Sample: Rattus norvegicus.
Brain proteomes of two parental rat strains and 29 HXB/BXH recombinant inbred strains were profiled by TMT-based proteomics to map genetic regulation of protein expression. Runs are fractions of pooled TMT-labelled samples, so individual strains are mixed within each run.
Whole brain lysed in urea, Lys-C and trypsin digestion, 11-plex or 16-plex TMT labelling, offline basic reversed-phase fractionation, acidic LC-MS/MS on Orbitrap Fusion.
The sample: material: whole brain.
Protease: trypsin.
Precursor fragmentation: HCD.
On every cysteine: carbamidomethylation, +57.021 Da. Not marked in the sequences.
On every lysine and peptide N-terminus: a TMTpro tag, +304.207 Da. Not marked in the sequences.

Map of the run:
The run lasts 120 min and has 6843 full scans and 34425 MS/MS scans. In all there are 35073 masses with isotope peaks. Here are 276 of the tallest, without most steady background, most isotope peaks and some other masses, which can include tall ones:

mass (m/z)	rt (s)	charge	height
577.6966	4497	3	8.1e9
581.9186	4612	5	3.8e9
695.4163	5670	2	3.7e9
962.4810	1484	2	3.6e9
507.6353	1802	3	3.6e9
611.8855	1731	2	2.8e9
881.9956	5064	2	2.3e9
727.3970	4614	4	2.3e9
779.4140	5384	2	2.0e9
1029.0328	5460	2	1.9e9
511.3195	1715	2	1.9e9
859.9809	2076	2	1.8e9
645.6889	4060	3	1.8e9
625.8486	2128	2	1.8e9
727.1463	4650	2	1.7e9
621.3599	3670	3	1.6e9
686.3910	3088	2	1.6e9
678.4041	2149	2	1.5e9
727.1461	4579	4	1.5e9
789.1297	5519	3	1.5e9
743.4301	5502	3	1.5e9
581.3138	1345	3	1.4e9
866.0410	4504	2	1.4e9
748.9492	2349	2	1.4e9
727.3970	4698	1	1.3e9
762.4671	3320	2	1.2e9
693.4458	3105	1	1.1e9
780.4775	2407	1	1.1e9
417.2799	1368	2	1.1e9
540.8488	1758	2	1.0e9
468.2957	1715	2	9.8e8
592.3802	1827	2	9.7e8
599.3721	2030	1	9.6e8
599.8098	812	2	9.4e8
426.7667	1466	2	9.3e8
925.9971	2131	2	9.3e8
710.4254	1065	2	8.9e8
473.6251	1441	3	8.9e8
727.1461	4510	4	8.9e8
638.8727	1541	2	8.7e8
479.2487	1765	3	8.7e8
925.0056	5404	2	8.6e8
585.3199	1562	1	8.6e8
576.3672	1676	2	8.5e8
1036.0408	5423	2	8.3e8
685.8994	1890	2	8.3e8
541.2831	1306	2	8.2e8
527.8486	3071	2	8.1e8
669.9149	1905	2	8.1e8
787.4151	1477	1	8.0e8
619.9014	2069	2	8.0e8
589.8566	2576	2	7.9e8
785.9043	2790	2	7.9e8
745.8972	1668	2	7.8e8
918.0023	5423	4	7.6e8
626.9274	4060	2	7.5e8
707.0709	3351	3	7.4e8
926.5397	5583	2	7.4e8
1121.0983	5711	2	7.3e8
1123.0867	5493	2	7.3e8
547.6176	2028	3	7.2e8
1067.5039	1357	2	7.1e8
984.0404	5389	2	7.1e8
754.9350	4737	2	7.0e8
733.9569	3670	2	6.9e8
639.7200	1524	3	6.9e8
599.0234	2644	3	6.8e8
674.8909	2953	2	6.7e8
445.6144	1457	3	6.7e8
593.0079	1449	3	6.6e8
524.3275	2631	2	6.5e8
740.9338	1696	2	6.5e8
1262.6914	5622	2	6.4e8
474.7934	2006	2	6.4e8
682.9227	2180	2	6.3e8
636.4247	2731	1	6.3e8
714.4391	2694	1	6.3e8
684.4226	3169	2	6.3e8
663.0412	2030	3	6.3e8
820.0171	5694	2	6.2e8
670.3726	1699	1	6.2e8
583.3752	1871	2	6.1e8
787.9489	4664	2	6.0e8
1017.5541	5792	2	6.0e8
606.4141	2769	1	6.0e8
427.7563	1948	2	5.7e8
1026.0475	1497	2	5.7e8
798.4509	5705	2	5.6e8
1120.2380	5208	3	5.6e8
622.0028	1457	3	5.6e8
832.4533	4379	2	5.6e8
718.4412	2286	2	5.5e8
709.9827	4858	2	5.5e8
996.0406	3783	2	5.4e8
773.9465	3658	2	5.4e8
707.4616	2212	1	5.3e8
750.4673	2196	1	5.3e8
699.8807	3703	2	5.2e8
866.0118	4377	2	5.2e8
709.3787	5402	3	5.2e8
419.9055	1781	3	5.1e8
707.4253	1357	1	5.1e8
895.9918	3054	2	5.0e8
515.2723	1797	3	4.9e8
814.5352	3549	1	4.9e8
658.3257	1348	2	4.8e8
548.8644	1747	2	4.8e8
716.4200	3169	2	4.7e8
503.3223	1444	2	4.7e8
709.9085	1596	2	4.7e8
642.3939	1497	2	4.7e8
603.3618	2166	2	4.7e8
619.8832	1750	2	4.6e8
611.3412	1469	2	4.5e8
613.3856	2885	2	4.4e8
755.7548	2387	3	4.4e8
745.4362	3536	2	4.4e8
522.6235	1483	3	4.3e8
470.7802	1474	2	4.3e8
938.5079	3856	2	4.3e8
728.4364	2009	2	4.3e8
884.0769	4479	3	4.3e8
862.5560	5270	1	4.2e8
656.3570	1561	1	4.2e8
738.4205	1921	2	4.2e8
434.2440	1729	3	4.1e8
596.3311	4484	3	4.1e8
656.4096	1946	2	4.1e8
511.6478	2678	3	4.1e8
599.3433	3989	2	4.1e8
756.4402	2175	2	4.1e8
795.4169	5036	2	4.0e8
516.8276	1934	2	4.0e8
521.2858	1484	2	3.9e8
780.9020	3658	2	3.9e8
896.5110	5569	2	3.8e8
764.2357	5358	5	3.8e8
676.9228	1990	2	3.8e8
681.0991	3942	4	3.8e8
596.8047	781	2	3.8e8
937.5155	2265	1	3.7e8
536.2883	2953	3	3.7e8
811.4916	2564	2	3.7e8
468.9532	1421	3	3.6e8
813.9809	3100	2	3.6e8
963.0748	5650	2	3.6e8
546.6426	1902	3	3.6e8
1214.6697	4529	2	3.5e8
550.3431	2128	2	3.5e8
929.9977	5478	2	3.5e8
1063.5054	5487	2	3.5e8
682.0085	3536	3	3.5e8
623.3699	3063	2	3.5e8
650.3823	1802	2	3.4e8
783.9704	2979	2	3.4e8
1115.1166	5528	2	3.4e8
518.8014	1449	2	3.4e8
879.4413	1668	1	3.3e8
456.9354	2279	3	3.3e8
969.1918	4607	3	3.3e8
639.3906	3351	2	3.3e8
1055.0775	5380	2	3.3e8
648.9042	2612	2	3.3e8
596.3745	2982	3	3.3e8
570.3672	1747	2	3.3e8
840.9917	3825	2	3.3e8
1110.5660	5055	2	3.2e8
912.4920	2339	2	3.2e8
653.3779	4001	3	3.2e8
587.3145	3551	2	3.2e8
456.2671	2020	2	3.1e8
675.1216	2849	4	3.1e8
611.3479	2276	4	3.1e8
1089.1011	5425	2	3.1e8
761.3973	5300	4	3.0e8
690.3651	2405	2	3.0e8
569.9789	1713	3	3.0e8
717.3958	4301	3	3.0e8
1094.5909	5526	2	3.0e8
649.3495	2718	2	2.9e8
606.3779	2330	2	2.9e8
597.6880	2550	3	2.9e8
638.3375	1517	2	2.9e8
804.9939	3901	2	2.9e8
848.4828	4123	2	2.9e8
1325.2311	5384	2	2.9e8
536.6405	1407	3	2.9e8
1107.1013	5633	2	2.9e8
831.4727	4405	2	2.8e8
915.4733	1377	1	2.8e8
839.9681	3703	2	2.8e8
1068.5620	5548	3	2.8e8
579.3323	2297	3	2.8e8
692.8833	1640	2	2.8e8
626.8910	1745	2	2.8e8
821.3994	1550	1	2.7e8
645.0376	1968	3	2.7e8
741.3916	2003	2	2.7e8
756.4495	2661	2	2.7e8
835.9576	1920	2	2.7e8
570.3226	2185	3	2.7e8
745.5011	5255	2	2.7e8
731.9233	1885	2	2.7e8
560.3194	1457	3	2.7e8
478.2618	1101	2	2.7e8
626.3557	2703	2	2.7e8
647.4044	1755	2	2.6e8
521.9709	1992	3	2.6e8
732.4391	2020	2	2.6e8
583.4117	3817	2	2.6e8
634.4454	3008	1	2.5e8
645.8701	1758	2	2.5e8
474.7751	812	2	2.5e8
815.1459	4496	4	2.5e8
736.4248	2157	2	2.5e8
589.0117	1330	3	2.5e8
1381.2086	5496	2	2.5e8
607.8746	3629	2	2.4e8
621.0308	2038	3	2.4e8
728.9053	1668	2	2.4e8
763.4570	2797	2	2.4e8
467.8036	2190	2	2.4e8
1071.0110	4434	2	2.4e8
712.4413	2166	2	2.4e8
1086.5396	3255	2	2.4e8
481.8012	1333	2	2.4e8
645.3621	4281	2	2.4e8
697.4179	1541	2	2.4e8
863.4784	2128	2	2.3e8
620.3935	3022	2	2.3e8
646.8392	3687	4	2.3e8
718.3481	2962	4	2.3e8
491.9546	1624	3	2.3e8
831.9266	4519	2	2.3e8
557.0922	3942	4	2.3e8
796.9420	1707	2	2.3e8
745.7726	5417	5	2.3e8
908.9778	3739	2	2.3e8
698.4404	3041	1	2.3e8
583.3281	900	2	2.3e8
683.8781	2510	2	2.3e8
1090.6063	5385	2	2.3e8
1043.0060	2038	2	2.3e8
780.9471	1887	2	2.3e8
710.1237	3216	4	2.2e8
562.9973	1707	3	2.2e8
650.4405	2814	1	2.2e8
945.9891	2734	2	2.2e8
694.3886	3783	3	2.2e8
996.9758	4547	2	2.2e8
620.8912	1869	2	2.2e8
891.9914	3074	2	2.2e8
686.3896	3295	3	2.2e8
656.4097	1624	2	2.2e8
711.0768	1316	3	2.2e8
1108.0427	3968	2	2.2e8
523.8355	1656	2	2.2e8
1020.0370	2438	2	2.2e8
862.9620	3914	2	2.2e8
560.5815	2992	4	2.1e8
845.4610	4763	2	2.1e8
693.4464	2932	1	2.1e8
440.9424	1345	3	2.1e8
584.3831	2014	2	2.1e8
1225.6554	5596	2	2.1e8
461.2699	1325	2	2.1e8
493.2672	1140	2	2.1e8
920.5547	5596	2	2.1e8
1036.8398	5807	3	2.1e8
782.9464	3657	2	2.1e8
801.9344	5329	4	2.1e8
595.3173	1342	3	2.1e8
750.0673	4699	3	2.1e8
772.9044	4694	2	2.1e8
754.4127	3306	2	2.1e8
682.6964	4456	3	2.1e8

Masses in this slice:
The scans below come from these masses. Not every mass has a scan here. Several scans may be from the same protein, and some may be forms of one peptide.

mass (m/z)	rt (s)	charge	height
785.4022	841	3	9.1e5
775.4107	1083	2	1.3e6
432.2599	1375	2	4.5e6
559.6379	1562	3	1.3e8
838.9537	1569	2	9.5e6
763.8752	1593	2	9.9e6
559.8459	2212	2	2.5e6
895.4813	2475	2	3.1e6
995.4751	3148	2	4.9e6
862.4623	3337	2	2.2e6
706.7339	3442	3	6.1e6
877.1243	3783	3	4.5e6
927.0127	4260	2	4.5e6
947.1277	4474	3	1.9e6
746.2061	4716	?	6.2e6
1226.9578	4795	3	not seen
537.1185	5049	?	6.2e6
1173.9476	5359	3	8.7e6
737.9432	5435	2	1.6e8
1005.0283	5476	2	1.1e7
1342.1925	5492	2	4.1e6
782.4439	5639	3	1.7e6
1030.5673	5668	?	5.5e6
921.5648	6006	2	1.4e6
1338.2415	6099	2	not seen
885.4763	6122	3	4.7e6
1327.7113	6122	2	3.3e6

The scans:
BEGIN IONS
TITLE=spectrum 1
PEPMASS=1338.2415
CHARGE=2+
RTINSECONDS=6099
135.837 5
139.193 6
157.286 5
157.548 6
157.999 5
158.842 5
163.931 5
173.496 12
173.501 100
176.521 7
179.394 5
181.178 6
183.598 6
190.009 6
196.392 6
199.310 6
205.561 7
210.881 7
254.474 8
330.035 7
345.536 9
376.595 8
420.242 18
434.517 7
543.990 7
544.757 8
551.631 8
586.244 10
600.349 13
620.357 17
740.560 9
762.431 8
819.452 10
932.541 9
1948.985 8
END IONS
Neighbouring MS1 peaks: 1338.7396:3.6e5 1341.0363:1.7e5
Assigned peaks: 600.349 -> y6, 420.242 -> b1, 620.357 -> b3, 762.431 -> b5, 819.452 -> b6, 932.541 -> b7
Candidate: DLSAAGIGLLAAATQSLSMPASLGR (confidence 90%)
Protein: Matrin-3 (Matr3, P43244)

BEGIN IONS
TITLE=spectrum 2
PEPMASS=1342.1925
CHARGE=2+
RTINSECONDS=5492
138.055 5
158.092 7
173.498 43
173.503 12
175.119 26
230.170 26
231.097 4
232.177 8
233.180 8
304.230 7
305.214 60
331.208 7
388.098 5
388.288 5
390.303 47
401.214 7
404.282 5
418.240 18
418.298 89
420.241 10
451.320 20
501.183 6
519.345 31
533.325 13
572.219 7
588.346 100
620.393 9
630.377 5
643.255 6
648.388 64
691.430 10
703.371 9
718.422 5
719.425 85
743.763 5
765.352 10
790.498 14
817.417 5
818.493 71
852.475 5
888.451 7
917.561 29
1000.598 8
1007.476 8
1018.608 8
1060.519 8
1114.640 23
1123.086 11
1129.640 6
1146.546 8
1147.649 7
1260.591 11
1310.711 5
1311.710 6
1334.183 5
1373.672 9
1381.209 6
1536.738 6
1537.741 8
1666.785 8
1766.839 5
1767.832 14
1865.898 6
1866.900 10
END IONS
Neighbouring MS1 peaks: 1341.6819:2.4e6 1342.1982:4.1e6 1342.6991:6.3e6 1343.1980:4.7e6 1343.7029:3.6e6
Assigned peaks: 175.119 -> y1, 331.208 -> y3, 418.240 -> y4, 588.346 -> y6, 703.371 -> y7, 817.417 -> y8, 888.451 -> y9, 1146.546 -> y12, 1260.591 -> y13, 1373.672 -> y14, 1536.738 -> y15, 1766.839 -> y17, 1865.898 -> y18, 418.298 -> b1, 519.345 -> b2, 648.388 -> b3, 719.425 -> b4, 818.493 -> b5, 917.561 -> b6, 1018.608 -> b7, 1147.649 -> b8, 1310.711 -> b9, 158.092 -> y1-NH3, 401.214 -> y4-NH3, 630.377 -> b3-H2O, 1000.598 -> b7-H2O, 1129.640 -> b8-H2O, 390.303 -> a1, 620.393 -> a3, 691.430 -> a4, 790.498 -> a5, 231.097 -> internal TE, 305.214 -> whole tag, 1311.710 -> b9+i, 1537.741 -> y15+i, 1866.900 -> y18+i
Candidate: LTEAVVTEYLNSGNANDAVSGVR (confidence 99%)
Protein: Eukaryotic translation initiation factor 4 gamma 2 (Eif4g2, A0ABZ3NNC4)

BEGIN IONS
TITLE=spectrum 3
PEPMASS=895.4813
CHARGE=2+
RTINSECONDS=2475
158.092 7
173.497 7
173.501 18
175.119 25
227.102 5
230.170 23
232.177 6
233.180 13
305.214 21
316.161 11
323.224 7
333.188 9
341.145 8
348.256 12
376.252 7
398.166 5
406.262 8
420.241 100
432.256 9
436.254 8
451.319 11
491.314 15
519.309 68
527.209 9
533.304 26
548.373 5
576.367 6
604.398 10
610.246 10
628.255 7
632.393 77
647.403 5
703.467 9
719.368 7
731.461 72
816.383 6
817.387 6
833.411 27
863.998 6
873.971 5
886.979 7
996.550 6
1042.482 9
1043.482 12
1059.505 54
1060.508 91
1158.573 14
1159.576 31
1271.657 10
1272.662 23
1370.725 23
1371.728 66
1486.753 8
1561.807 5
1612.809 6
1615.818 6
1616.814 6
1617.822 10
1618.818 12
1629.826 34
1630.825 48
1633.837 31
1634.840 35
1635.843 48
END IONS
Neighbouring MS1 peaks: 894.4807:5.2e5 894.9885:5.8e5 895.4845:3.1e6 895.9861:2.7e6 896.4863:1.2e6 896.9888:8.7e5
Assigned peaks: 175.119 -> y1, 333.188 -> y3, 432.256 -> y4, 533.304 -> y5, 719.368 -> y7, 833.411 -> y8, 1059.505 -> y10, 1158.573 -> y11, 1271.657 -> y12, 1370.725 -> y13, 420.241 -> b1, 519.309 -> b2, 632.393 -> b3, 731.461 -> b4, 158.092 -> y1-NH3, 316.161 -> y3-NH3, 816.383 -> y8-NH3, 1042.482 -> y10-NH3, 491.314 -> a2, 604.398 -> a3, 703.467 -> a4, 227.102 -> internal PE, 341.145 -> internal PEN, 398.166 -> internal PENG, 527.209 -> internal PENGE, 628.255 -> internal PENGET, 305.214 -> whole tag, 817.387 -> y8-NH3+i, 1043.482 -> y10-NH3+i
Candidate: DVIVPENGETVGTR (confidence 99%)
Protein: Dual serine/threonine and tyrosine protein kinase (Dstyk, Q6XUX2)

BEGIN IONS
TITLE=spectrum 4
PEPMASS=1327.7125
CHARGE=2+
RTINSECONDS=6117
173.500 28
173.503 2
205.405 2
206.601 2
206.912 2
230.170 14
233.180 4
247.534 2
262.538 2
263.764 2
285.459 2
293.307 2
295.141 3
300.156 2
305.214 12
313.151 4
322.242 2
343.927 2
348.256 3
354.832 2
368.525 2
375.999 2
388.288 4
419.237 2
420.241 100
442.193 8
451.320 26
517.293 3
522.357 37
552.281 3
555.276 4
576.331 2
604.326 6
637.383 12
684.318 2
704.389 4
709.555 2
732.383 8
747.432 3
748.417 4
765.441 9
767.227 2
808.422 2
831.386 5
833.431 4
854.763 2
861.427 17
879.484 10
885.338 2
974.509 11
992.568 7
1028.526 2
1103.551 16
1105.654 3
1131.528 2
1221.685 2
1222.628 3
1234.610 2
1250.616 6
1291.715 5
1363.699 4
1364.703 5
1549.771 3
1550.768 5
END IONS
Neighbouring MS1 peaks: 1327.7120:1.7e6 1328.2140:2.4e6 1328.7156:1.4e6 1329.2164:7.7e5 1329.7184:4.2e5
Assigned peaks: 451.320 -> y1, 522.357 -> y2, 637.383 -> y3, 765.441 -> y4, 879.484 -> y5, 992.568 -> y6, 1105.654 -> y7, 1291.715 -> y9, 420.241 -> b1, 517.293 -> b2, 604.326 -> b3, 732.383 -> b4, 861.427 -> b5, 974.509 -> b6, 1103.551 -> b7, 1250.616 -> b8, 1363.699 -> b9, 1549.771 -> b11, 747.432 -> y4-H2O, 748.417 -> y4-NH3, 576.331 -> a3, 704.389 -> a4, 833.431 -> a5, 1222.628 -> a8, 295.141 -> internal PSQ-H2O, 300.156 -> internal IAD, 313.151 -> internal PSQ, 442.193 -> internal PSQE, 555.276 -> internal PSQEL, 684.318 -> internal PSQELE, 305.214 -> whole tag, 1364.703 -> b9+i, 1550.768 -> b11+i
Candidate: DPSQELEFIADILNQDAK (confidence 99%)
Protein: Protein farnesyltransferase/geranylgeranyltransferase type-1 subunit alpha (Fnta, Q04631)

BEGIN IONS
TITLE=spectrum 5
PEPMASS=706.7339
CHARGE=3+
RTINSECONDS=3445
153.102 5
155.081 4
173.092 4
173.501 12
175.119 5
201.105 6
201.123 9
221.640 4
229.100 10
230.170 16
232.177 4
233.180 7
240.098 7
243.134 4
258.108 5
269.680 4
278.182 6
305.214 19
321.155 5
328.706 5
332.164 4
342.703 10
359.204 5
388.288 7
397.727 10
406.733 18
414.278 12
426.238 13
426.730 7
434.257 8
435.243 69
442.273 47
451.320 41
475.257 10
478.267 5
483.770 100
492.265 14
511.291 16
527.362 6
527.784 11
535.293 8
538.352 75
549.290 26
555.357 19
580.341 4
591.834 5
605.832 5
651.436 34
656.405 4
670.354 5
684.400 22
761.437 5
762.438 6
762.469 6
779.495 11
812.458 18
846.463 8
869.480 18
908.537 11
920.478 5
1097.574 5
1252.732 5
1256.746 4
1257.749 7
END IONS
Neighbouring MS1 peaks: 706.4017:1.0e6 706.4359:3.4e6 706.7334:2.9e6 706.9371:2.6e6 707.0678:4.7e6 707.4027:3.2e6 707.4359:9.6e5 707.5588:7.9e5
Assigned peaks: 451.320 -> y1, 538.352 -> y2, 269.680 -> y2^2, 651.436 -> y3, 779.495 -> y4, 908.537 -> y5, 442.273 -> b1, 221.640 -> b1^2, 555.357 -> b2, 278.182 -> b2^2, 684.400 -> b3, 342.703 -> b3^2, 812.458 -> b4, 406.733 -> b4^2, 869.480 -> b5, 435.243 -> b5^2, 483.770 -> b6^2, 1097.574 -> b7, 549.290 -> b7^2, 605.832 -> b8^2, 670.354 -> b9^2, 762.469 -> y4-NH3, 397.727 -> b4-H2O^2, 426.238 -> b5-H2O^2, 426.730 -> b5-NH3^2, 475.257 -> b6-NH3^2, 414.278 -> a1, 527.362 -> a2, 656.405 -> a3, 155.081 -> internal GP, 201.105 -> internal PM-CO, 201.123 -> internal LS, 229.100 -> internal PM, 240.098 -> internal EQ-H2O, 243.134 -> internal LE, 258.108 -> internal EQ, 305.214 -> whole tag
Candidate: HLEQGPMIEQLSK (confidence 99%)
Protein: Large ribosomal subunit protein mL42 (Mrpl42, P0C2B9)

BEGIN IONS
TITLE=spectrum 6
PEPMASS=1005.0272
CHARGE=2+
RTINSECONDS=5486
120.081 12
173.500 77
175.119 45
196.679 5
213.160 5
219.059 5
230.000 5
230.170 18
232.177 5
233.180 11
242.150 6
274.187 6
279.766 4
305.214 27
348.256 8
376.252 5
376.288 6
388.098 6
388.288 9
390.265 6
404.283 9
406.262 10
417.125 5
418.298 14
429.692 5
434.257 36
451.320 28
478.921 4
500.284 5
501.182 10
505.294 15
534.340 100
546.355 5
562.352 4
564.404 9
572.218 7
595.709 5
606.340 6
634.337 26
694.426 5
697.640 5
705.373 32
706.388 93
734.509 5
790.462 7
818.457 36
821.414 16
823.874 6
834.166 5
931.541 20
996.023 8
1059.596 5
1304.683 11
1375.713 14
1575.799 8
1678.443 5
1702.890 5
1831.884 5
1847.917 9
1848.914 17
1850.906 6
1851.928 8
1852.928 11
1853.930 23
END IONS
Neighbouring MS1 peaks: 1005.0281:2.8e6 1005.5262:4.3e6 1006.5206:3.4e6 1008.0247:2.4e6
Assigned peaks: 175.119 -> y1, 274.187 -> y2, 534.340 -> y4, 706.388 -> y6, 821.414 -> y7, 1304.683 -> y11, 1375.713 -> y12, 1575.799 -> y14, 434.257 -> b1, 505.294 -> b2, 634.337 -> b3, 705.373 -> b4, 818.457 -> b5, 931.541 -> b6, 1059.596 -> b7, 406.262 -> a1, 606.340 -> a3, 790.462 -> a5, 996.023 -> precursor-H2O^2, 213.160 -> internal LV, 242.150 -> internal LQ, 417.125 -> internal EDGD, 120.081 -> F immonium, 305.214 -> whole tag
Candidate: EAEALLQEDGDFLVR (confidence 99%)
Protein: SHC-transforming protein 3 (Shc3, O70143)

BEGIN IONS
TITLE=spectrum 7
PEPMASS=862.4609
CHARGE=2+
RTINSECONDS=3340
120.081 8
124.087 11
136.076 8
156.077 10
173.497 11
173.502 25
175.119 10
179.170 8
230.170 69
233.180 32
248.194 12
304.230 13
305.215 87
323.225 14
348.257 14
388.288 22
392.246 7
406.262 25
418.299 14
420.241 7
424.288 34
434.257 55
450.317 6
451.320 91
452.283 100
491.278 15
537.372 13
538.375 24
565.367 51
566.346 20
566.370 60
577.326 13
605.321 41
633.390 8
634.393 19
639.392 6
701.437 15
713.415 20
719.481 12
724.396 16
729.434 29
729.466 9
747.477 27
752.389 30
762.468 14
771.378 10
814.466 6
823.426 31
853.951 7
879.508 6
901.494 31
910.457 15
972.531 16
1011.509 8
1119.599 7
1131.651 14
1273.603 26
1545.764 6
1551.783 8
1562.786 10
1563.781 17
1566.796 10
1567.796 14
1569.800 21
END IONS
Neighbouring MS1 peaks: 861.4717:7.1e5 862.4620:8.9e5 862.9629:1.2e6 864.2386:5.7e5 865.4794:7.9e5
Assigned peaks: 451.320 -> y1, 566.346 -> y2, 713.415 -> y3, 814.466 -> y4, 901.494 -> y5, 972.531 -> y6, 1119.599 -> y7, 434.257 -> b1, 491.278 -> b2, 605.321 -> b3, 752.389 -> b4, 823.426 -> b5, 910.457 -> b6, 1011.509 -> b7, 1273.603 -> b9, 406.262 -> a1, 577.326 -> a3, 724.396 -> a4, 853.951 -> precursor-NH3^2, 120.081 -> F immonium, 305.215 -> whole tag
Candidate: EGNFASTFDK (confidence 99%)
Protein: Protein Z-dependent protease inhibitor (Serpina10, Q62975)

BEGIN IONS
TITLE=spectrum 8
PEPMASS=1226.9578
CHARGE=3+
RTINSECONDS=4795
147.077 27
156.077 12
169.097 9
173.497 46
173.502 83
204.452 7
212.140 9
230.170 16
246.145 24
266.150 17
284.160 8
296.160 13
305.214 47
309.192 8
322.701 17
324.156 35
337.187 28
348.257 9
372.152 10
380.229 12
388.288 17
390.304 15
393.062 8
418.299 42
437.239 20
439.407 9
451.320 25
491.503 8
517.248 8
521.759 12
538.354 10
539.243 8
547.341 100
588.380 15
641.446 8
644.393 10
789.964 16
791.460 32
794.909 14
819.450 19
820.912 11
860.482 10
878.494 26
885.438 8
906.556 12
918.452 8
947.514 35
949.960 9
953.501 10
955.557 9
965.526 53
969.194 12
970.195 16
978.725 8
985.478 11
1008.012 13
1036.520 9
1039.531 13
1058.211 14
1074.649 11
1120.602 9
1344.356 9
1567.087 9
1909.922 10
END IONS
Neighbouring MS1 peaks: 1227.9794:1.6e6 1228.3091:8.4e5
Assigned peaks: 147.077 -> y1, 246.145 -> y2, 418.299 -> b1, 547.341 -> b2, 644.393 -> b3, 791.460 -> b4, 878.494 -> b5, 965.526 -> b6, 860.482 -> b5-H2O, 947.514 -> b6-H2O, 390.304 -> a1, 324.156 -> internal PPE, 372.152 -> internal NEQ, 437.239 -> internal PPEL, 305.214 -> whole tag
Candidate: IEPFSSPPELPDVM[Oxidation]KPQDSGGSANEQAVQ (confidence 90%)
Protein: Elongin-B (Elob, P62870)

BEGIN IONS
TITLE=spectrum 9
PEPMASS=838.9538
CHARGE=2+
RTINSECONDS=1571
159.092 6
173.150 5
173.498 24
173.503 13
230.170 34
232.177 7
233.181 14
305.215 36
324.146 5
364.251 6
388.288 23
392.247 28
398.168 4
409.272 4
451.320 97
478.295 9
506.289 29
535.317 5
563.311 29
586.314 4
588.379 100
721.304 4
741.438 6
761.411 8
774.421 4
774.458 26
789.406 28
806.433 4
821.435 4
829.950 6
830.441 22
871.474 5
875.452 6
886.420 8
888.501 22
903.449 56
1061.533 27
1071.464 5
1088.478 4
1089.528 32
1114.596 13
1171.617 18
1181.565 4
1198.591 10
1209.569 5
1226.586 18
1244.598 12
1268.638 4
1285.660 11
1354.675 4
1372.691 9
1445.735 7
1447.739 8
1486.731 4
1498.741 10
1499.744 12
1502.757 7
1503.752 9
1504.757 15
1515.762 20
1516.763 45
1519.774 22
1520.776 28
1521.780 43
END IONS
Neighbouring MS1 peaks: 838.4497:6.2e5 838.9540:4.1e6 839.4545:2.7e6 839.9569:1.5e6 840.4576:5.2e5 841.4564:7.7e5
Assigned peaks: 451.320 -> y1, 588.379 -> y2, 774.458 -> y3, 888.501 -> y4, 1114.596 -> y6, 1171.617 -> y7, 586.314 -> y7^2, 1285.660 -> y8, 392.247 -> b1, 506.289 -> b2, 563.311 -> b3, 789.406 -> b5, 903.449 -> b6, 1089.528 -> b7, 1226.586 -> b8, 871.474 -> y4-NH3, 1268.638 -> y8-NH3, 886.420 -> b6-NH3, 1209.569 -> b8-NH3, 364.251 -> a1, 478.295 -> a2, 535.317 -> a3, 761.411 -> a5, 875.452 -> a6, 1061.533 -> a7, 1198.591 -> a8, 829.950 -> precursor-H2O^2, 830.441 -> precursor-NH3^2, 324.146 -> internal WH, 398.168 -> internal NGPE, 159.092 -> W immonium, 305.215 -> whole tag
Candidate: SNGPENWHK (confidence 99%)
Protein: Carbonic anhydrase 2 (Ca2, P27139)

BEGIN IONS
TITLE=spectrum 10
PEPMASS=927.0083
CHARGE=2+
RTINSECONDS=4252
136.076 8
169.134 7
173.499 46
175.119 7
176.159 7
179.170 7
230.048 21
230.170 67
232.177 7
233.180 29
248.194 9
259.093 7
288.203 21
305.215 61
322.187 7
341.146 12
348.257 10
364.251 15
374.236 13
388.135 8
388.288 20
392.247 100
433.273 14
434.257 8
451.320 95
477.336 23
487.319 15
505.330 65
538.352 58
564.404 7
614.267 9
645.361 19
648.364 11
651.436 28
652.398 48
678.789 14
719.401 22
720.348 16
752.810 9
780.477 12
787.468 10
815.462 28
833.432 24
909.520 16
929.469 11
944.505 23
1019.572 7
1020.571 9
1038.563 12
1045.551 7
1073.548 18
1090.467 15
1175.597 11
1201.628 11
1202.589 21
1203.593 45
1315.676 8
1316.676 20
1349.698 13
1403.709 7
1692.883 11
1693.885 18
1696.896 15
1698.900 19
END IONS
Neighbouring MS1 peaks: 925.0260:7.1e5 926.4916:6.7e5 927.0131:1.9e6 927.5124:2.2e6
Assigned peaks: 451.320 -> y1, 538.352 -> y2, 651.436 -> y3, 780.477 -> y4, 909.520 -> y5, 1038.563 -> y6, 1201.628 -> y7, 392.247 -> b1, 505.330 -> b2, 652.398 -> b3, 815.462 -> b4, 944.505 -> b5, 1073.548 -> b6, 1202.589 -> b7, 1315.676 -> b8, 487.319 -> b2-H2O, 364.251 -> a1, 477.336 -> a2, 787.468 -> a4, 1045.551 -> a6, 259.093 -> internal EE, 388.135 -> internal EEE, 136.076 -> Y immonium, 305.215 -> whole tag
Candidate: SIFYEEEISK (confidence 99%)
Protein: Serine/threonine-protein kinase MRCK alpha (Cdc42bpa, O54874)

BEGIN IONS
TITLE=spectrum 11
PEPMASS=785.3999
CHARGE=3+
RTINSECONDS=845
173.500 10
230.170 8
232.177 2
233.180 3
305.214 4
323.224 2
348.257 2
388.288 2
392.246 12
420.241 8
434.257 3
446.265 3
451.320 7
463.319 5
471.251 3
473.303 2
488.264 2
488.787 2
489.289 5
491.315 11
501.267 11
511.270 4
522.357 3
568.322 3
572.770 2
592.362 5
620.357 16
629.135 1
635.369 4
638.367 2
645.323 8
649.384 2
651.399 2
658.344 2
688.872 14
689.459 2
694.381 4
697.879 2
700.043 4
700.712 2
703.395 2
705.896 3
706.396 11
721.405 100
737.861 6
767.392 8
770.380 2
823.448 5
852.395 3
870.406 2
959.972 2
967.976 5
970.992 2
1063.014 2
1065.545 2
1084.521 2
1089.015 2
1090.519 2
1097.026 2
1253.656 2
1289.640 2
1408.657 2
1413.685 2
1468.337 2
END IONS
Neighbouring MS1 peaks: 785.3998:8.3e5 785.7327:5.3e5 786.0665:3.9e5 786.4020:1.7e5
Assigned peaks: 451.320 -> y1, 522.357 -> y2, 651.399 -> y3, 823.448 -> y5, 1065.545 -> y7, 967.976 -> y16^2, 420.241 -> b1, 488.264 -> b6^2, 1289.640 -> b10, 645.323 -> b10^2, 852.395 -> b14^2, 392.246 -> a1, 305.214 -> whole tag
Candidate: DSRPSQAAGDNQGDEAK (confidence 90%)
Protein: Thyroid hormone receptor-associated protein 3 (Thrap3, Q5M7V8)

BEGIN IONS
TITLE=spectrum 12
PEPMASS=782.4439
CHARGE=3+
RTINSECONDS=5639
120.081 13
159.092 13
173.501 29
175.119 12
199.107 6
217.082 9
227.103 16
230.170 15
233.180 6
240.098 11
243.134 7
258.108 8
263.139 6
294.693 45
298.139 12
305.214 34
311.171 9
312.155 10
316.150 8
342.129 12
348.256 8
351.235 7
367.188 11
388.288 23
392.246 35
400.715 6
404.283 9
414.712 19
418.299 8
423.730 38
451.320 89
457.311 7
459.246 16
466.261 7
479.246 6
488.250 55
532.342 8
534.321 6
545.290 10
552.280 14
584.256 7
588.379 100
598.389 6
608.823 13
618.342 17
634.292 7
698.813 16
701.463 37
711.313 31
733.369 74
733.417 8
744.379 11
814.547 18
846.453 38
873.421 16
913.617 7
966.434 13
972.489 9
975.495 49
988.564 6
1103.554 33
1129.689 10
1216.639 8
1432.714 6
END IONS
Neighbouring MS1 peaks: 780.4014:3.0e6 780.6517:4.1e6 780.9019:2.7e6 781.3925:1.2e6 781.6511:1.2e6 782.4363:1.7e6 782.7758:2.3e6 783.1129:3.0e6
Assigned peaks: 451.320 -> y1, 588.379 -> y2, 294.693 -> y2^2, 701.463 -> y3, 351.235 -> y3^2, 814.547 -> y4, 913.617 -> y5, 457.311 -> y5^2, 1129.689 -> y7, 392.246 -> b1, 618.342 -> b3, 733.369 -> b4, 846.453 -> b5, 975.495 -> b6, 1103.554 -> b7, 1216.639 -> b8, 1432.714 -> b10, 199.107 -> internal PE-CO, 217.082 -> internal SE, 227.103 -> internal PE, 240.098 -> internal EQ-H2O, 243.134 -> internal LE, 258.108 -> internal EQ, 298.139 -> internal SEV-H2O, 316.150 -> internal SEV, 342.129 -> internal PED, 584.256 -> internal PEDLE, 305.214 -> whole tag
Candidate: SPEDLEQISEVLIHK (confidence 99%)
Protein: Sortilin-related VPS10 domain containing receptor 1 (Sorcs1, A0A8I6AEA1)

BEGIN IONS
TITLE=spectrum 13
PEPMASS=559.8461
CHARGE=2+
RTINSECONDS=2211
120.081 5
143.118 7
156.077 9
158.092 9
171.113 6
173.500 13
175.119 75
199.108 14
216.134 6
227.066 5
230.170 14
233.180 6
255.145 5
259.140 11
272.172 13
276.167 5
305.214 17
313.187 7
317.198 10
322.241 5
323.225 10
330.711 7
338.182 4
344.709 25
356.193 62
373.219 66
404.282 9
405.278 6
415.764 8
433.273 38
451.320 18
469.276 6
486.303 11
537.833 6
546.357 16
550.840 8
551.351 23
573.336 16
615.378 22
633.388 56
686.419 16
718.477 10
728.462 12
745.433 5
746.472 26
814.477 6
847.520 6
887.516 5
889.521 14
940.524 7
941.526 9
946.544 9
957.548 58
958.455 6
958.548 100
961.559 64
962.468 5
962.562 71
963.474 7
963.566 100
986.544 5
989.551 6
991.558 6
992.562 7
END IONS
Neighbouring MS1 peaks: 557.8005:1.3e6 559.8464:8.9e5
Assigned peaks: 175.119 -> y1, 272.172 -> y2, 373.219 -> y3, 486.303 -> y4, 573.336 -> y5, 686.419 -> y6, 433.273 -> b1, 546.357 -> b2, 633.388 -> b3, 746.472 -> b4, 847.520 -> b5, 158.092 -> y1-NH3, 255.145 -> y2-NH3, 356.193 -> y3-NH3, 469.276 -> y4-NH3, 615.378 -> b3-H2O, 728.462 -> b4-H2O, 405.278 -> a1, 718.477 -> a4, 550.840 -> precursor-H2O^2, 305.214 -> whole tag
Candidate: QLSLTPR (confidence 99%)
Protein: Mitochondrial ribosomal protein L39 (Mrpl39, A0A8I6A9P7)

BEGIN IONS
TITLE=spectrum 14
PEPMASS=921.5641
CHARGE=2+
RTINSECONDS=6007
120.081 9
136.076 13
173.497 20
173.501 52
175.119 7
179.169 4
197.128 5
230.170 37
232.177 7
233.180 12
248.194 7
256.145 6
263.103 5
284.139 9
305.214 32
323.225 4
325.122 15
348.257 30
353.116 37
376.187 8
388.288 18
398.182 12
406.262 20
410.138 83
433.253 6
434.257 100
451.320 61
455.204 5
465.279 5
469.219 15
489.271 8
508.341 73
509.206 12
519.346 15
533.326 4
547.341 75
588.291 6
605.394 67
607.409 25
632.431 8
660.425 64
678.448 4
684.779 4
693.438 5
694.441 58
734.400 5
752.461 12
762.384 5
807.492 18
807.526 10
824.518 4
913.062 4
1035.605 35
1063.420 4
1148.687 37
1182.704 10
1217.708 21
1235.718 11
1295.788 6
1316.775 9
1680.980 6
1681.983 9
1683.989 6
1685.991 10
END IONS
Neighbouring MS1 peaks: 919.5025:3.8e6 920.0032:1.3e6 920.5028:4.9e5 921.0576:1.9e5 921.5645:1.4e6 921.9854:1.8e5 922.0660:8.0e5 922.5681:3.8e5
Assigned peaks: 451.320 -> y1, 508.341 -> y2, 607.409 -> y3, 694.441 -> y4, 807.526 -> y5, 1182.704 -> y8, 1295.788 -> y9, 434.257 -> b1, 547.341 -> b2, 660.425 -> b3, 807.492 -> b4, 1035.605 -> b6, 1148.687 -> b7, 1235.718 -> b8, 1217.708 -> b8-H2O, 1316.775 -> b9-H2O, 406.262 -> a1, 519.346 -> a2, 632.431 -> a3, 263.103 -> internal FD, 376.187 -> internal IFD, 489.271 -> internal IIFD, 120.081 -> F immonium, 305.214 -> whole tag
Candidate: EIIFDLLSVGK (confidence 99%)
Protein: a variant or close relative of FRY microtubule binding protein (Fry, A0A096MKB4)

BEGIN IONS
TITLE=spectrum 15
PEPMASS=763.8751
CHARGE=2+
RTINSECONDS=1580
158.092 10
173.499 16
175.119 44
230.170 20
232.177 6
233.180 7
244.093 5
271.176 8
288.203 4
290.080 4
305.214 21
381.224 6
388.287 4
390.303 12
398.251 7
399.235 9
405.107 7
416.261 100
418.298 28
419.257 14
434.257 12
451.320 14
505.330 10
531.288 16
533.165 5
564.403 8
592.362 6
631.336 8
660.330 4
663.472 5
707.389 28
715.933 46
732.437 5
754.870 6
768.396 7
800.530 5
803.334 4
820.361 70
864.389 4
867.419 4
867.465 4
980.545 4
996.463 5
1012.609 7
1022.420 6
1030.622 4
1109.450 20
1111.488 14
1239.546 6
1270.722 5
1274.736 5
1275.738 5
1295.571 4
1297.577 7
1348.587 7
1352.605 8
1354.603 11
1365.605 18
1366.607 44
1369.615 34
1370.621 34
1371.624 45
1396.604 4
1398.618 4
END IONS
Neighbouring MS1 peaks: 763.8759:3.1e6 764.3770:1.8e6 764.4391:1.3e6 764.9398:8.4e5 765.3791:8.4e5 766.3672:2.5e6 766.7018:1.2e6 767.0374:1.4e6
Assigned peaks: 175.119 -> y1, 288.203 -> y2, 416.261 -> y3, 531.288 -> y4, 660.330 -> y5, 820.361 -> y6, 1022.420 -> y8, 1109.450 -> y9, 418.298 -> b1, 505.330 -> b2, 592.362 -> b3, 707.389 -> b4, 867.419 -> b5, 996.463 -> b6, 1111.488 -> b7, 1239.546 -> b8, 158.092 -> y1-NH3, 271.176 -> y2-NH3, 398.251 -> y3-H2O, 399.235 -> y3-NH3, 803.334 -> y6-NH3, 390.303 -> a1, 754.870 -> precursor-H2O^2, 244.093 -> internal DQ, 290.080 -> internal CE, 405.107 -> internal DCE, 533.165 -> internal CEDQ, 305.214 -> whole tag
Candidate: LSSDCEDQIR (confidence 99%)
Protein: Golgi apparatus protein 1 (Glg1, Q62638)

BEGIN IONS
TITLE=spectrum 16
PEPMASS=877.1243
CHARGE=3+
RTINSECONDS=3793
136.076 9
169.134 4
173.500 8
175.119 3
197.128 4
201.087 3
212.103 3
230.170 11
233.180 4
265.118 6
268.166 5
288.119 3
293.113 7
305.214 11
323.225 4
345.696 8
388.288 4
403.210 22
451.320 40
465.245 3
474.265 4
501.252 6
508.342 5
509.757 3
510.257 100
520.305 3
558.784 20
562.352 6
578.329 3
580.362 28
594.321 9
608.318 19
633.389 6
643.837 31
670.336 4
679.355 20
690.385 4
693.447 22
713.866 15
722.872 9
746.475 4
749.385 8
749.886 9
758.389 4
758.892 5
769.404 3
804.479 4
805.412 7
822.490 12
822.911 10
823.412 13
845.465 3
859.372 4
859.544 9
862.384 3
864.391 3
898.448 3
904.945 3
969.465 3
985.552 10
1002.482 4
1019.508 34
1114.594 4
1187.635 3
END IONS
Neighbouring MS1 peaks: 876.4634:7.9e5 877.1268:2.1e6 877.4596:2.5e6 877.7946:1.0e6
Assigned peaks: 451.320 -> y1, 580.362 -> y2, 693.447 -> y3, 822.490 -> y4, 985.552 -> y5, 1114.594 -> y6, 690.385 -> b3, 345.696 -> b3^2, 805.412 -> b4, 403.210 -> b4^2, 1019.508 -> b6, 510.257 -> b6^2, 558.784 -> b7^2, 608.318 -> b8^2, 643.837 -> b9^2, 679.355 -> b10^2, 722.872 -> b11^2, 758.389 -> b12^2, 822.911 -> b13^2, 562.352 -> y2-H2O, 804.479 -> y4-H2O, 1002.482 -> b6-NH3, 501.252 -> b6-H2O^2, 713.866 -> b11-H2O^2, 749.385 -> b12-H2O^2, 169.134 -> internal PV-CO, 197.128 -> internal PV, 201.087 -> internal AE, 265.118 -> internal EY-CO, 268.166 -> internal PVA, 288.119 -> internal SAE, 293.113 -> internal EY, 136.076 -> Y immonium, 305.214 -> whole tag, 749.886 -> b12-H2O^2+i, 758.892 -> b12^2+i, 823.412 -> b13^2+i
Candidate: RNDDVDPVAASAEYELEK (confidence 99%)
Protein: Neurabin-1 (Ppp1r9a, O35867)

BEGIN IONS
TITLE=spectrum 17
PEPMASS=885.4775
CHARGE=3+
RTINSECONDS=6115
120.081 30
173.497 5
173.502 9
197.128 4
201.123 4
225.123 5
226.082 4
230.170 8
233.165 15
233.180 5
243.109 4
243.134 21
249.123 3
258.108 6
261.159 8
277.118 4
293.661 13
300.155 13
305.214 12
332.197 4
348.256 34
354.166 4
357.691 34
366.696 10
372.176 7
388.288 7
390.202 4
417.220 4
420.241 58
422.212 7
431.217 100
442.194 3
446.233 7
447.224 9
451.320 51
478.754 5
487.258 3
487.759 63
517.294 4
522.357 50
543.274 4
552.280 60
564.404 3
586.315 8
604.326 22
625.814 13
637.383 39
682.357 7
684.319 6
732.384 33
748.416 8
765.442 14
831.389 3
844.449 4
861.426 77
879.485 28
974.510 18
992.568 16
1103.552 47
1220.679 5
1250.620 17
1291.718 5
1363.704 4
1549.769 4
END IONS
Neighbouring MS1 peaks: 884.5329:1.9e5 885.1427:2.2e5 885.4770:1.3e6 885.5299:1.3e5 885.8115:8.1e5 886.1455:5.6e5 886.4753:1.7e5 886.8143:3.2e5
The same neutral mass as scan 4, in a different charge state and at about the same time. Recurring here: scan 4's b11, y1, y2, y3, y4, y5, y6 and y9.
Assigned peaks: 451.320 -> y1, 522.357 -> y2, 637.383 -> y3, 765.442 -> y4, 879.485 -> y5, 992.568 -> y6, 1220.679 -> y8, 1291.718 -> y9, 420.241 -> b1, 517.294 -> b2, 604.326 -> b3, 732.384 -> b4, 861.426 -> b5, 974.510 -> b6, 1103.552 -> b7, 1250.620 -> b8, 1363.704 -> b9, 1549.769 -> b11, 748.416 -> y4-NH3, 586.315 -> b3-H2O, 225.123 -> internal EL-H2O, 233.165 -> internal FI-CO, 243.109 -> internal NQ, 243.134 -> internal EL, 249.123 -> internal EF-CO, 258.108 -> internal QE, 261.159 -> internal FI, 277.118 -> internal EF, 300.155 -> internal IAD, 332.197 -> internal FIA, 354.166 -> internal ELE-H2O, 372.176 -> internal ELE, 390.202 -> internal LEF, 442.194 -> internal PSQE, 447.224 -> internal FIAD, 684.319 -> internal PSQELE, 120.081 -> F immonium, 305.214 -> whole tag
Candidate: DPSQELEFIADILNQDAK (confidence 99%)
Protein: Protein farnesyltransferase/geranylgeranyltransferase type-1 subunit alpha (Fnta, Q04631)

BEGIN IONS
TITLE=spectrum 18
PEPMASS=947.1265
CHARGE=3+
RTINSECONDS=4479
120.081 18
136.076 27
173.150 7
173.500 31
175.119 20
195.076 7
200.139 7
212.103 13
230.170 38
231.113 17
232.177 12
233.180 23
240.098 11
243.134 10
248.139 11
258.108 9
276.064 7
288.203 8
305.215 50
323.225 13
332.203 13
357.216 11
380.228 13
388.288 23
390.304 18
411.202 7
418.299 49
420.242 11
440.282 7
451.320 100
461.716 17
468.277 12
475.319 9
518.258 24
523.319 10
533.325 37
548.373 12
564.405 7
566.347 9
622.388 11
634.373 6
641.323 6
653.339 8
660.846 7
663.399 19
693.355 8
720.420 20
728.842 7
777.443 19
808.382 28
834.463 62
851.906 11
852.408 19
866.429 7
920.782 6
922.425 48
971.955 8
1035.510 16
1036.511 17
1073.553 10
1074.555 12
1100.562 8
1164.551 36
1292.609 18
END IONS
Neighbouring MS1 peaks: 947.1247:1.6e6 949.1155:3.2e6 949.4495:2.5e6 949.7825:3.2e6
Assigned peaks: 451.320 -> y1, 566.347 -> y2, 663.399 -> y3, 332.203 -> y3^2, 720.420 -> y4, 777.443 -> y5, 834.463 -> y6, 418.299 -> b1, 533.325 -> b2, 693.355 -> b3, 808.382 -> b4, 922.425 -> b5, 1035.510 -> b6, 1164.551 -> b7, 1292.609 -> b8, 1073.553 -> y8-NH3, 390.304 -> a1, 212.103 -> internal GGP, 240.098 -> internal EQ-H2O, 243.134 -> internal LE, 258.108 -> internal EQ, 276.064 -> internal DC, 120.081 -> F immonium, 136.076 -> Y immonium, 305.215 -> whole tag, 1036.511 -> b6+i, 1074.555 -> y8-NH3+i
Candidate: IDCDNLEQYFM[Oxidation]QQGGGPDK (confidence 90%)
Protein: ATP-dependent RNA helicase DDX1 (Ddx1, Q641Y8)

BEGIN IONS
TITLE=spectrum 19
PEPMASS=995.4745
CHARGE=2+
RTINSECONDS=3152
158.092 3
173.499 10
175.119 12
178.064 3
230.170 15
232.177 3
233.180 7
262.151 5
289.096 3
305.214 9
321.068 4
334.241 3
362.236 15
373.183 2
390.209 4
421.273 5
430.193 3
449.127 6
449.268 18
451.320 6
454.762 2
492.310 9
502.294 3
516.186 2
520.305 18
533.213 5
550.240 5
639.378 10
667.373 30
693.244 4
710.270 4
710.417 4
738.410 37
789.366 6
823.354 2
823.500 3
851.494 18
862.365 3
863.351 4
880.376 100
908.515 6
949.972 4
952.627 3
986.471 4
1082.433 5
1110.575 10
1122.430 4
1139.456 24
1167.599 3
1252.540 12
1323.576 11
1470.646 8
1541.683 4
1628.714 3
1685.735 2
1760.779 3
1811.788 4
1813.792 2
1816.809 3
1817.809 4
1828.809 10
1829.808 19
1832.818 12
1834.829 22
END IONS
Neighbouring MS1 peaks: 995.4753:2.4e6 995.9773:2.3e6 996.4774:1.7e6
Assigned peaks: 175.119 -> y1, 262.151 -> y2, 390.209 -> y3, 550.240 -> y4, 710.270 -> y5, 823.354 -> y6, 880.376 -> y7, 1082.433 -> y9, 1139.456 -> y10, 1252.540 -> y11, 1323.576 -> y12, 1470.646 -> y13, 1541.683 -> y14, 1628.714 -> y15, 362.236 -> b1, 449.268 -> b2, 520.305 -> b3, 667.373 -> b4, 738.410 -> b5, 851.494 -> b6, 908.515 -> b7, 1110.575 -> b9, 1167.599 -> b10, 158.092 -> y1-NH3, 373.183 -> y3-NH3, 533.213 -> y4-NH3, 693.244 -> y5-NH3, 862.365 -> y7-H2O, 863.351 -> y7-NH3, 1122.430 -> y10-NH3, 502.294 -> b3-H2O, 334.241 -> a1, 421.273 -> a2, 492.310 -> a3, 639.378 -> a4, 710.417 -> a5, 823.500 -> a6, 986.471 -> precursor-H2O^2, 289.096 -> internal CQ, 321.068 -> internal CC, 449.127 -> internal CCQ, 305.214 -> whole tag
Candidate: GSAFAIGSDGLCCQSR (confidence 99%)
Protein: ATP-dependent RNA helicase DDX1 (Ddx1, Q641Y8)

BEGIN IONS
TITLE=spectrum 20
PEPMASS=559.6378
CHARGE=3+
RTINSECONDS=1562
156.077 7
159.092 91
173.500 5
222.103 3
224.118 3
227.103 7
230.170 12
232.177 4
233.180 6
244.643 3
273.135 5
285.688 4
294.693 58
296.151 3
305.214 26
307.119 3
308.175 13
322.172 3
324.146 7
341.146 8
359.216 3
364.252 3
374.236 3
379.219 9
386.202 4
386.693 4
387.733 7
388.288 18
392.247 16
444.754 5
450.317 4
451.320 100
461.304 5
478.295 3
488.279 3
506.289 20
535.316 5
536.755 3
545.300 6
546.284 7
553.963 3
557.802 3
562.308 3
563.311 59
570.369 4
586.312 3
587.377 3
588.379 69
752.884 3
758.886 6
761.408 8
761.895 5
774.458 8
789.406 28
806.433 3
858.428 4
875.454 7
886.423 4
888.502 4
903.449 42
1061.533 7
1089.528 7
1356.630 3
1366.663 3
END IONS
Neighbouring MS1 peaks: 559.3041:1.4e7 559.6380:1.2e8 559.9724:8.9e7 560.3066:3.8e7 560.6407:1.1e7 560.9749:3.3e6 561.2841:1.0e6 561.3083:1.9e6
Same neutral mass as scan 9, at another charge and at about the same time. Shared peaks include scan 9's b5, b6, b7, y1, y2, y3, y4 and y7^2.
Assigned peaks: 451.320 -> y1, 588.379 -> y2, 294.693 -> y2^2, 774.458 -> y3, 387.733 -> y3^2, 888.502 -> y4, 444.754 -> y4^2, 557.802 -> y6^2, 586.312 -> y7^2, 392.247 -> b1, 506.289 -> b2, 563.311 -> b3, 789.406 -> b5, 903.449 -> b6, 1089.528 -> b7, 570.369 -> y2-H2O, 379.219 -> y3-NH3^2, 488.279 -> b2-H2O, 545.300 -> b3-H2O, 546.284 -> b3-NH3, 886.423 -> b6-NH3, 364.252 -> a1, 478.295 -> a2, 535.316 -> a3, 761.408 -> a5, 875.454 -> a6, 1061.533 -> a7, 553.963 -> precursor-NH3^3, 227.103 -> internal PE, 296.151 -> internal WH-CO, 324.146 -> internal WH, 341.146 -> internal PEN, 159.092 -> W immonium, 305.214 -> whole tag
Candidate: SNGPENWHK (confidence 99%)
Protein: Carbonic anhydrase 2 (Ca2, P27139)

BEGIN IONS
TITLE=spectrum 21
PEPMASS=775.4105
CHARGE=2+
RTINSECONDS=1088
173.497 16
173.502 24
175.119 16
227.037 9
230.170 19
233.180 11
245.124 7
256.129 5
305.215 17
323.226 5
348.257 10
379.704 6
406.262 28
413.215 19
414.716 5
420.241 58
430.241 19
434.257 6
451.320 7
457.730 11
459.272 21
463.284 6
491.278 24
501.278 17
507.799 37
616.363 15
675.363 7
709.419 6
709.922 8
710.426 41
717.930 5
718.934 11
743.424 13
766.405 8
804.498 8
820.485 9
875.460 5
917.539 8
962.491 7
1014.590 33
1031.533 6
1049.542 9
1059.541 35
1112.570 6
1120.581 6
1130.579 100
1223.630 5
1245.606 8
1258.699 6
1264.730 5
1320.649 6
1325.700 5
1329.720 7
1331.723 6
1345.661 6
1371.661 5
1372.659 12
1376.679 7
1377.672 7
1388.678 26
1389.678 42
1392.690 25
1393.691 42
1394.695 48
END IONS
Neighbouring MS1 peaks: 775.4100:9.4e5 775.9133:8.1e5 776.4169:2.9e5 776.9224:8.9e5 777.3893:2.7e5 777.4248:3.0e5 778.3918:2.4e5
Assigned peaks: 175.119 -> y1, 430.241 -> y4, 501.278 -> y5, 875.460 -> y9, 962.491 -> y10, 1059.541 -> y11, 1130.579 -> y12, 420.241 -> b1, 491.278 -> b2, 675.363 -> b4, 1049.542 -> b8, 1120.581 -> b9, 245.124 -> y2-NH3, 413.215 -> y4-NH3, 1112.570 -> y12-H2O, 1031.533 -> b8-H2O, 463.284 -> a2, 766.405 -> precursor-H2O^2, 256.129 -> internal APS, 305.215 -> whole tag
Candidate: DAPSTSSVAPASR (confidence 99%)
Protein: Equilibrative nucleoside transporter 3 (Slc29a3, Q80WK7)

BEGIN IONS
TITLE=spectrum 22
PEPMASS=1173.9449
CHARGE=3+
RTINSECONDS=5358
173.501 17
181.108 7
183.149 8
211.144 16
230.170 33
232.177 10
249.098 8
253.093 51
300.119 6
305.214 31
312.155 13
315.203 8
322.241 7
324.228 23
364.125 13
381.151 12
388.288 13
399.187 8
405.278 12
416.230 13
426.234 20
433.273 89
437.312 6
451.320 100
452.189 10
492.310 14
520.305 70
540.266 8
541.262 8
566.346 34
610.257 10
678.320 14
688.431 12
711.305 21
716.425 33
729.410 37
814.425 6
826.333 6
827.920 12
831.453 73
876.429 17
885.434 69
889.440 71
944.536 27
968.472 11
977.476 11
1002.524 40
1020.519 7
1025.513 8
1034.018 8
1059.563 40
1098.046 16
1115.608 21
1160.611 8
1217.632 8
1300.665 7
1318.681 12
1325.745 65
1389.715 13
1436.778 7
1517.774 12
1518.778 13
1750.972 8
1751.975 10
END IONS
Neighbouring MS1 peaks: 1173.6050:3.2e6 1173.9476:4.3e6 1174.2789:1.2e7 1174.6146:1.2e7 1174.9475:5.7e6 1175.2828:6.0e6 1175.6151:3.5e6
Assigned peaks: 451.320 -> y1, 566.346 -> y2, 729.410 -> y3, 889.440 -> y4, 1002.524 -> y5, 1115.608 -> y6, 1325.745 -> y8, 1750.972 -> y12, 433.273 -> b1, 520.305 -> b2, 716.425 -> b4, 831.453 -> b5, 944.536 -> b6, 1059.563 -> b7, 1160.611 -> b8, 1217.632 -> b9, 1318.681 -> b10, 1389.715 -> b11, 1517.774 -> b12, 827.920 -> b13^2, 885.434 -> b14^2, 977.476 -> b16^2, 1034.018 -> b17^2, 1098.046 -> b18^2, 1436.778 -> y9-NH3, 814.425 -> b5-NH3, 1300.665 -> b10-H2O, 876.429 -> b14-H2O^2, 968.472 -> b16-H2O^2, 1025.513 -> b17-NH3^2, 405.278 -> a1, 492.310 -> a2, 688.431 -> a4, 183.149 -> internal PL-CO, 211.144 -> internal PL, 253.093 -> internal HD, 300.119 -> internal DPS, 312.155 -> internal PVD, 324.228 -> internal PLL, 381.151 -> internal QHD, 399.187 -> internal SPVD, 426.234 -> internal PSLQ, 437.312 -> internal PLLI, 452.189 -> internal AQHD, 540.266 -> internal PVDID, 305.214 -> whole tag, 1518.778 -> b12+i, 1751.975 -> y12+i
Candidate: QSPVDIDTGTAQHDPSLQPLLICYDK (confidence 99%)
Protein: Carbonic anhydrase 2 (Ca2, P27139)

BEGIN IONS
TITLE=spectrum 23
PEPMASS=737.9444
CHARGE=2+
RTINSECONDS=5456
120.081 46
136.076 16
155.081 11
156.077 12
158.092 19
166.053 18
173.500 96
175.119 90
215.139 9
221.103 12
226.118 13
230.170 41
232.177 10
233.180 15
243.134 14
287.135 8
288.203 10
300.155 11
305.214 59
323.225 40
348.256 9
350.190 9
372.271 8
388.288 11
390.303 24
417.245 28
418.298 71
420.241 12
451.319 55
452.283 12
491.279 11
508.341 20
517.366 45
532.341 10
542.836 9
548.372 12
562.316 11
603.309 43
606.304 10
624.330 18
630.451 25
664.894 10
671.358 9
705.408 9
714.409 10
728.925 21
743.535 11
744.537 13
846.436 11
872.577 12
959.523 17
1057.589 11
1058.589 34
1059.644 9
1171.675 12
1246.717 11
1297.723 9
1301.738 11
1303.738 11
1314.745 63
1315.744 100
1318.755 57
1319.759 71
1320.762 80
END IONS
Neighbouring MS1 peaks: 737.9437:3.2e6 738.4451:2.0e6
Assigned peaks: 175.119 -> y1, 417.245 -> y3, 603.309 -> y5, 1057.589 -> y9, 418.298 -> b1, 517.366 -> b2, 630.451 -> b3, 743.535 -> b4, 872.577 -> b5, 158.092 -> y1-NH3, 287.135 -> y2-NH3, 390.303 -> a1, 300.155 -> internal LEG, 305.214 -> whole tag
Candidate: LVILEGELER (confidence 99%)
Protein: Tropomyosin alpha-4 chain (Tpm4, P09495) (or a close relative)

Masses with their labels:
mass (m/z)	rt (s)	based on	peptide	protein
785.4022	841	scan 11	DSRPSQAAGDNQGDEAK	Thrap3
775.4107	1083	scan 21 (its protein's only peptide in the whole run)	DAPSTSSVAPASR	Slc29a3 (rests on one peptide)
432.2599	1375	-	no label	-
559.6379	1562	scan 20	SNGPENWHK	Ca2
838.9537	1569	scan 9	SNGPENWHK	Ca2
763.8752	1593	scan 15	LSSDCEDQIR	Glg1
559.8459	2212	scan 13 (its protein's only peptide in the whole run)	QLSLTPR	Mrpl39 (rests on one peptide)
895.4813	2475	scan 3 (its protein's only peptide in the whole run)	DVIVPENGETVGTR	Dstyk (rests on one peptide)
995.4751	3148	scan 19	GSAFAIGSDGLCCQSR	Ddx1
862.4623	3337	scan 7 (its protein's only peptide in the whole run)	EGNFASTFDK	Serpina10 (rests on one peptide)
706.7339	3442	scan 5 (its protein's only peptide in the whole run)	HLEQGPMIEQLSK	Mrpl42 (rests on one peptide)
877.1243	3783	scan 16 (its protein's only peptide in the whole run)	RNDDVDPVAASAEYELEK	Ppp1r9a (rests on one peptide)
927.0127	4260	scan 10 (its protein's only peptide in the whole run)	SIFYEEEISK	Cdc42bpa (rests on one peptide)
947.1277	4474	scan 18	IDCDNLEQYFM[Oxidation]QQGGGPDK	Ddx1
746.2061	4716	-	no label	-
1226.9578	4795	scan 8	IEPFSSPPELPDVM[Oxidation]KPQDSGGSANEQAVQ	Elob
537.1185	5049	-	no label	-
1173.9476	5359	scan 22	QSPVDIDTGTAQHDPSLQPLLICYDK	Ca2
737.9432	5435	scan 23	LVILEGELER	Tpm4 (or a close relative)
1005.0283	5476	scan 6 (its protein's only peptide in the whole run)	EAEALLQEDGDFLVR	Shc3 (rests on one peptide)
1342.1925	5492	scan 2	LTEAVVTEYLNSGNANDAVSGVR	Eif4g2
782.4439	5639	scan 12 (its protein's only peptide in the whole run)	SPEDLEQISEVLIHK	Sorcs1 (rests on one peptide)
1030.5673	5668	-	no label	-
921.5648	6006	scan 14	EIIFDLLSVGK	a variant or close relative of Fry
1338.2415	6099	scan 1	DLSAAGIGLLAAATQSLSMPASLGR	Matr3
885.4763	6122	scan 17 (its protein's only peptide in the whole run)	DPSQELEFIADILNQDAK	Fnta (rests on one peptide)
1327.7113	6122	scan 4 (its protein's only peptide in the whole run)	DPSQELEFIADILNQDAK	Fnta (rests on one peptide)

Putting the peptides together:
- Scans 9, 20 and 22: 2 peptides of Carbonic anhydrase 2 (Ca2, P27139). These scans cover residues 10-18 and 28-53 of its 260 residues.
- Scans 18 and 19: 2 peptides of ATP-dependent RNA helicase DDX1 (Ddx1, Q641Y8). These scans cover residues 99-114 and 517-535 of its 740 residues.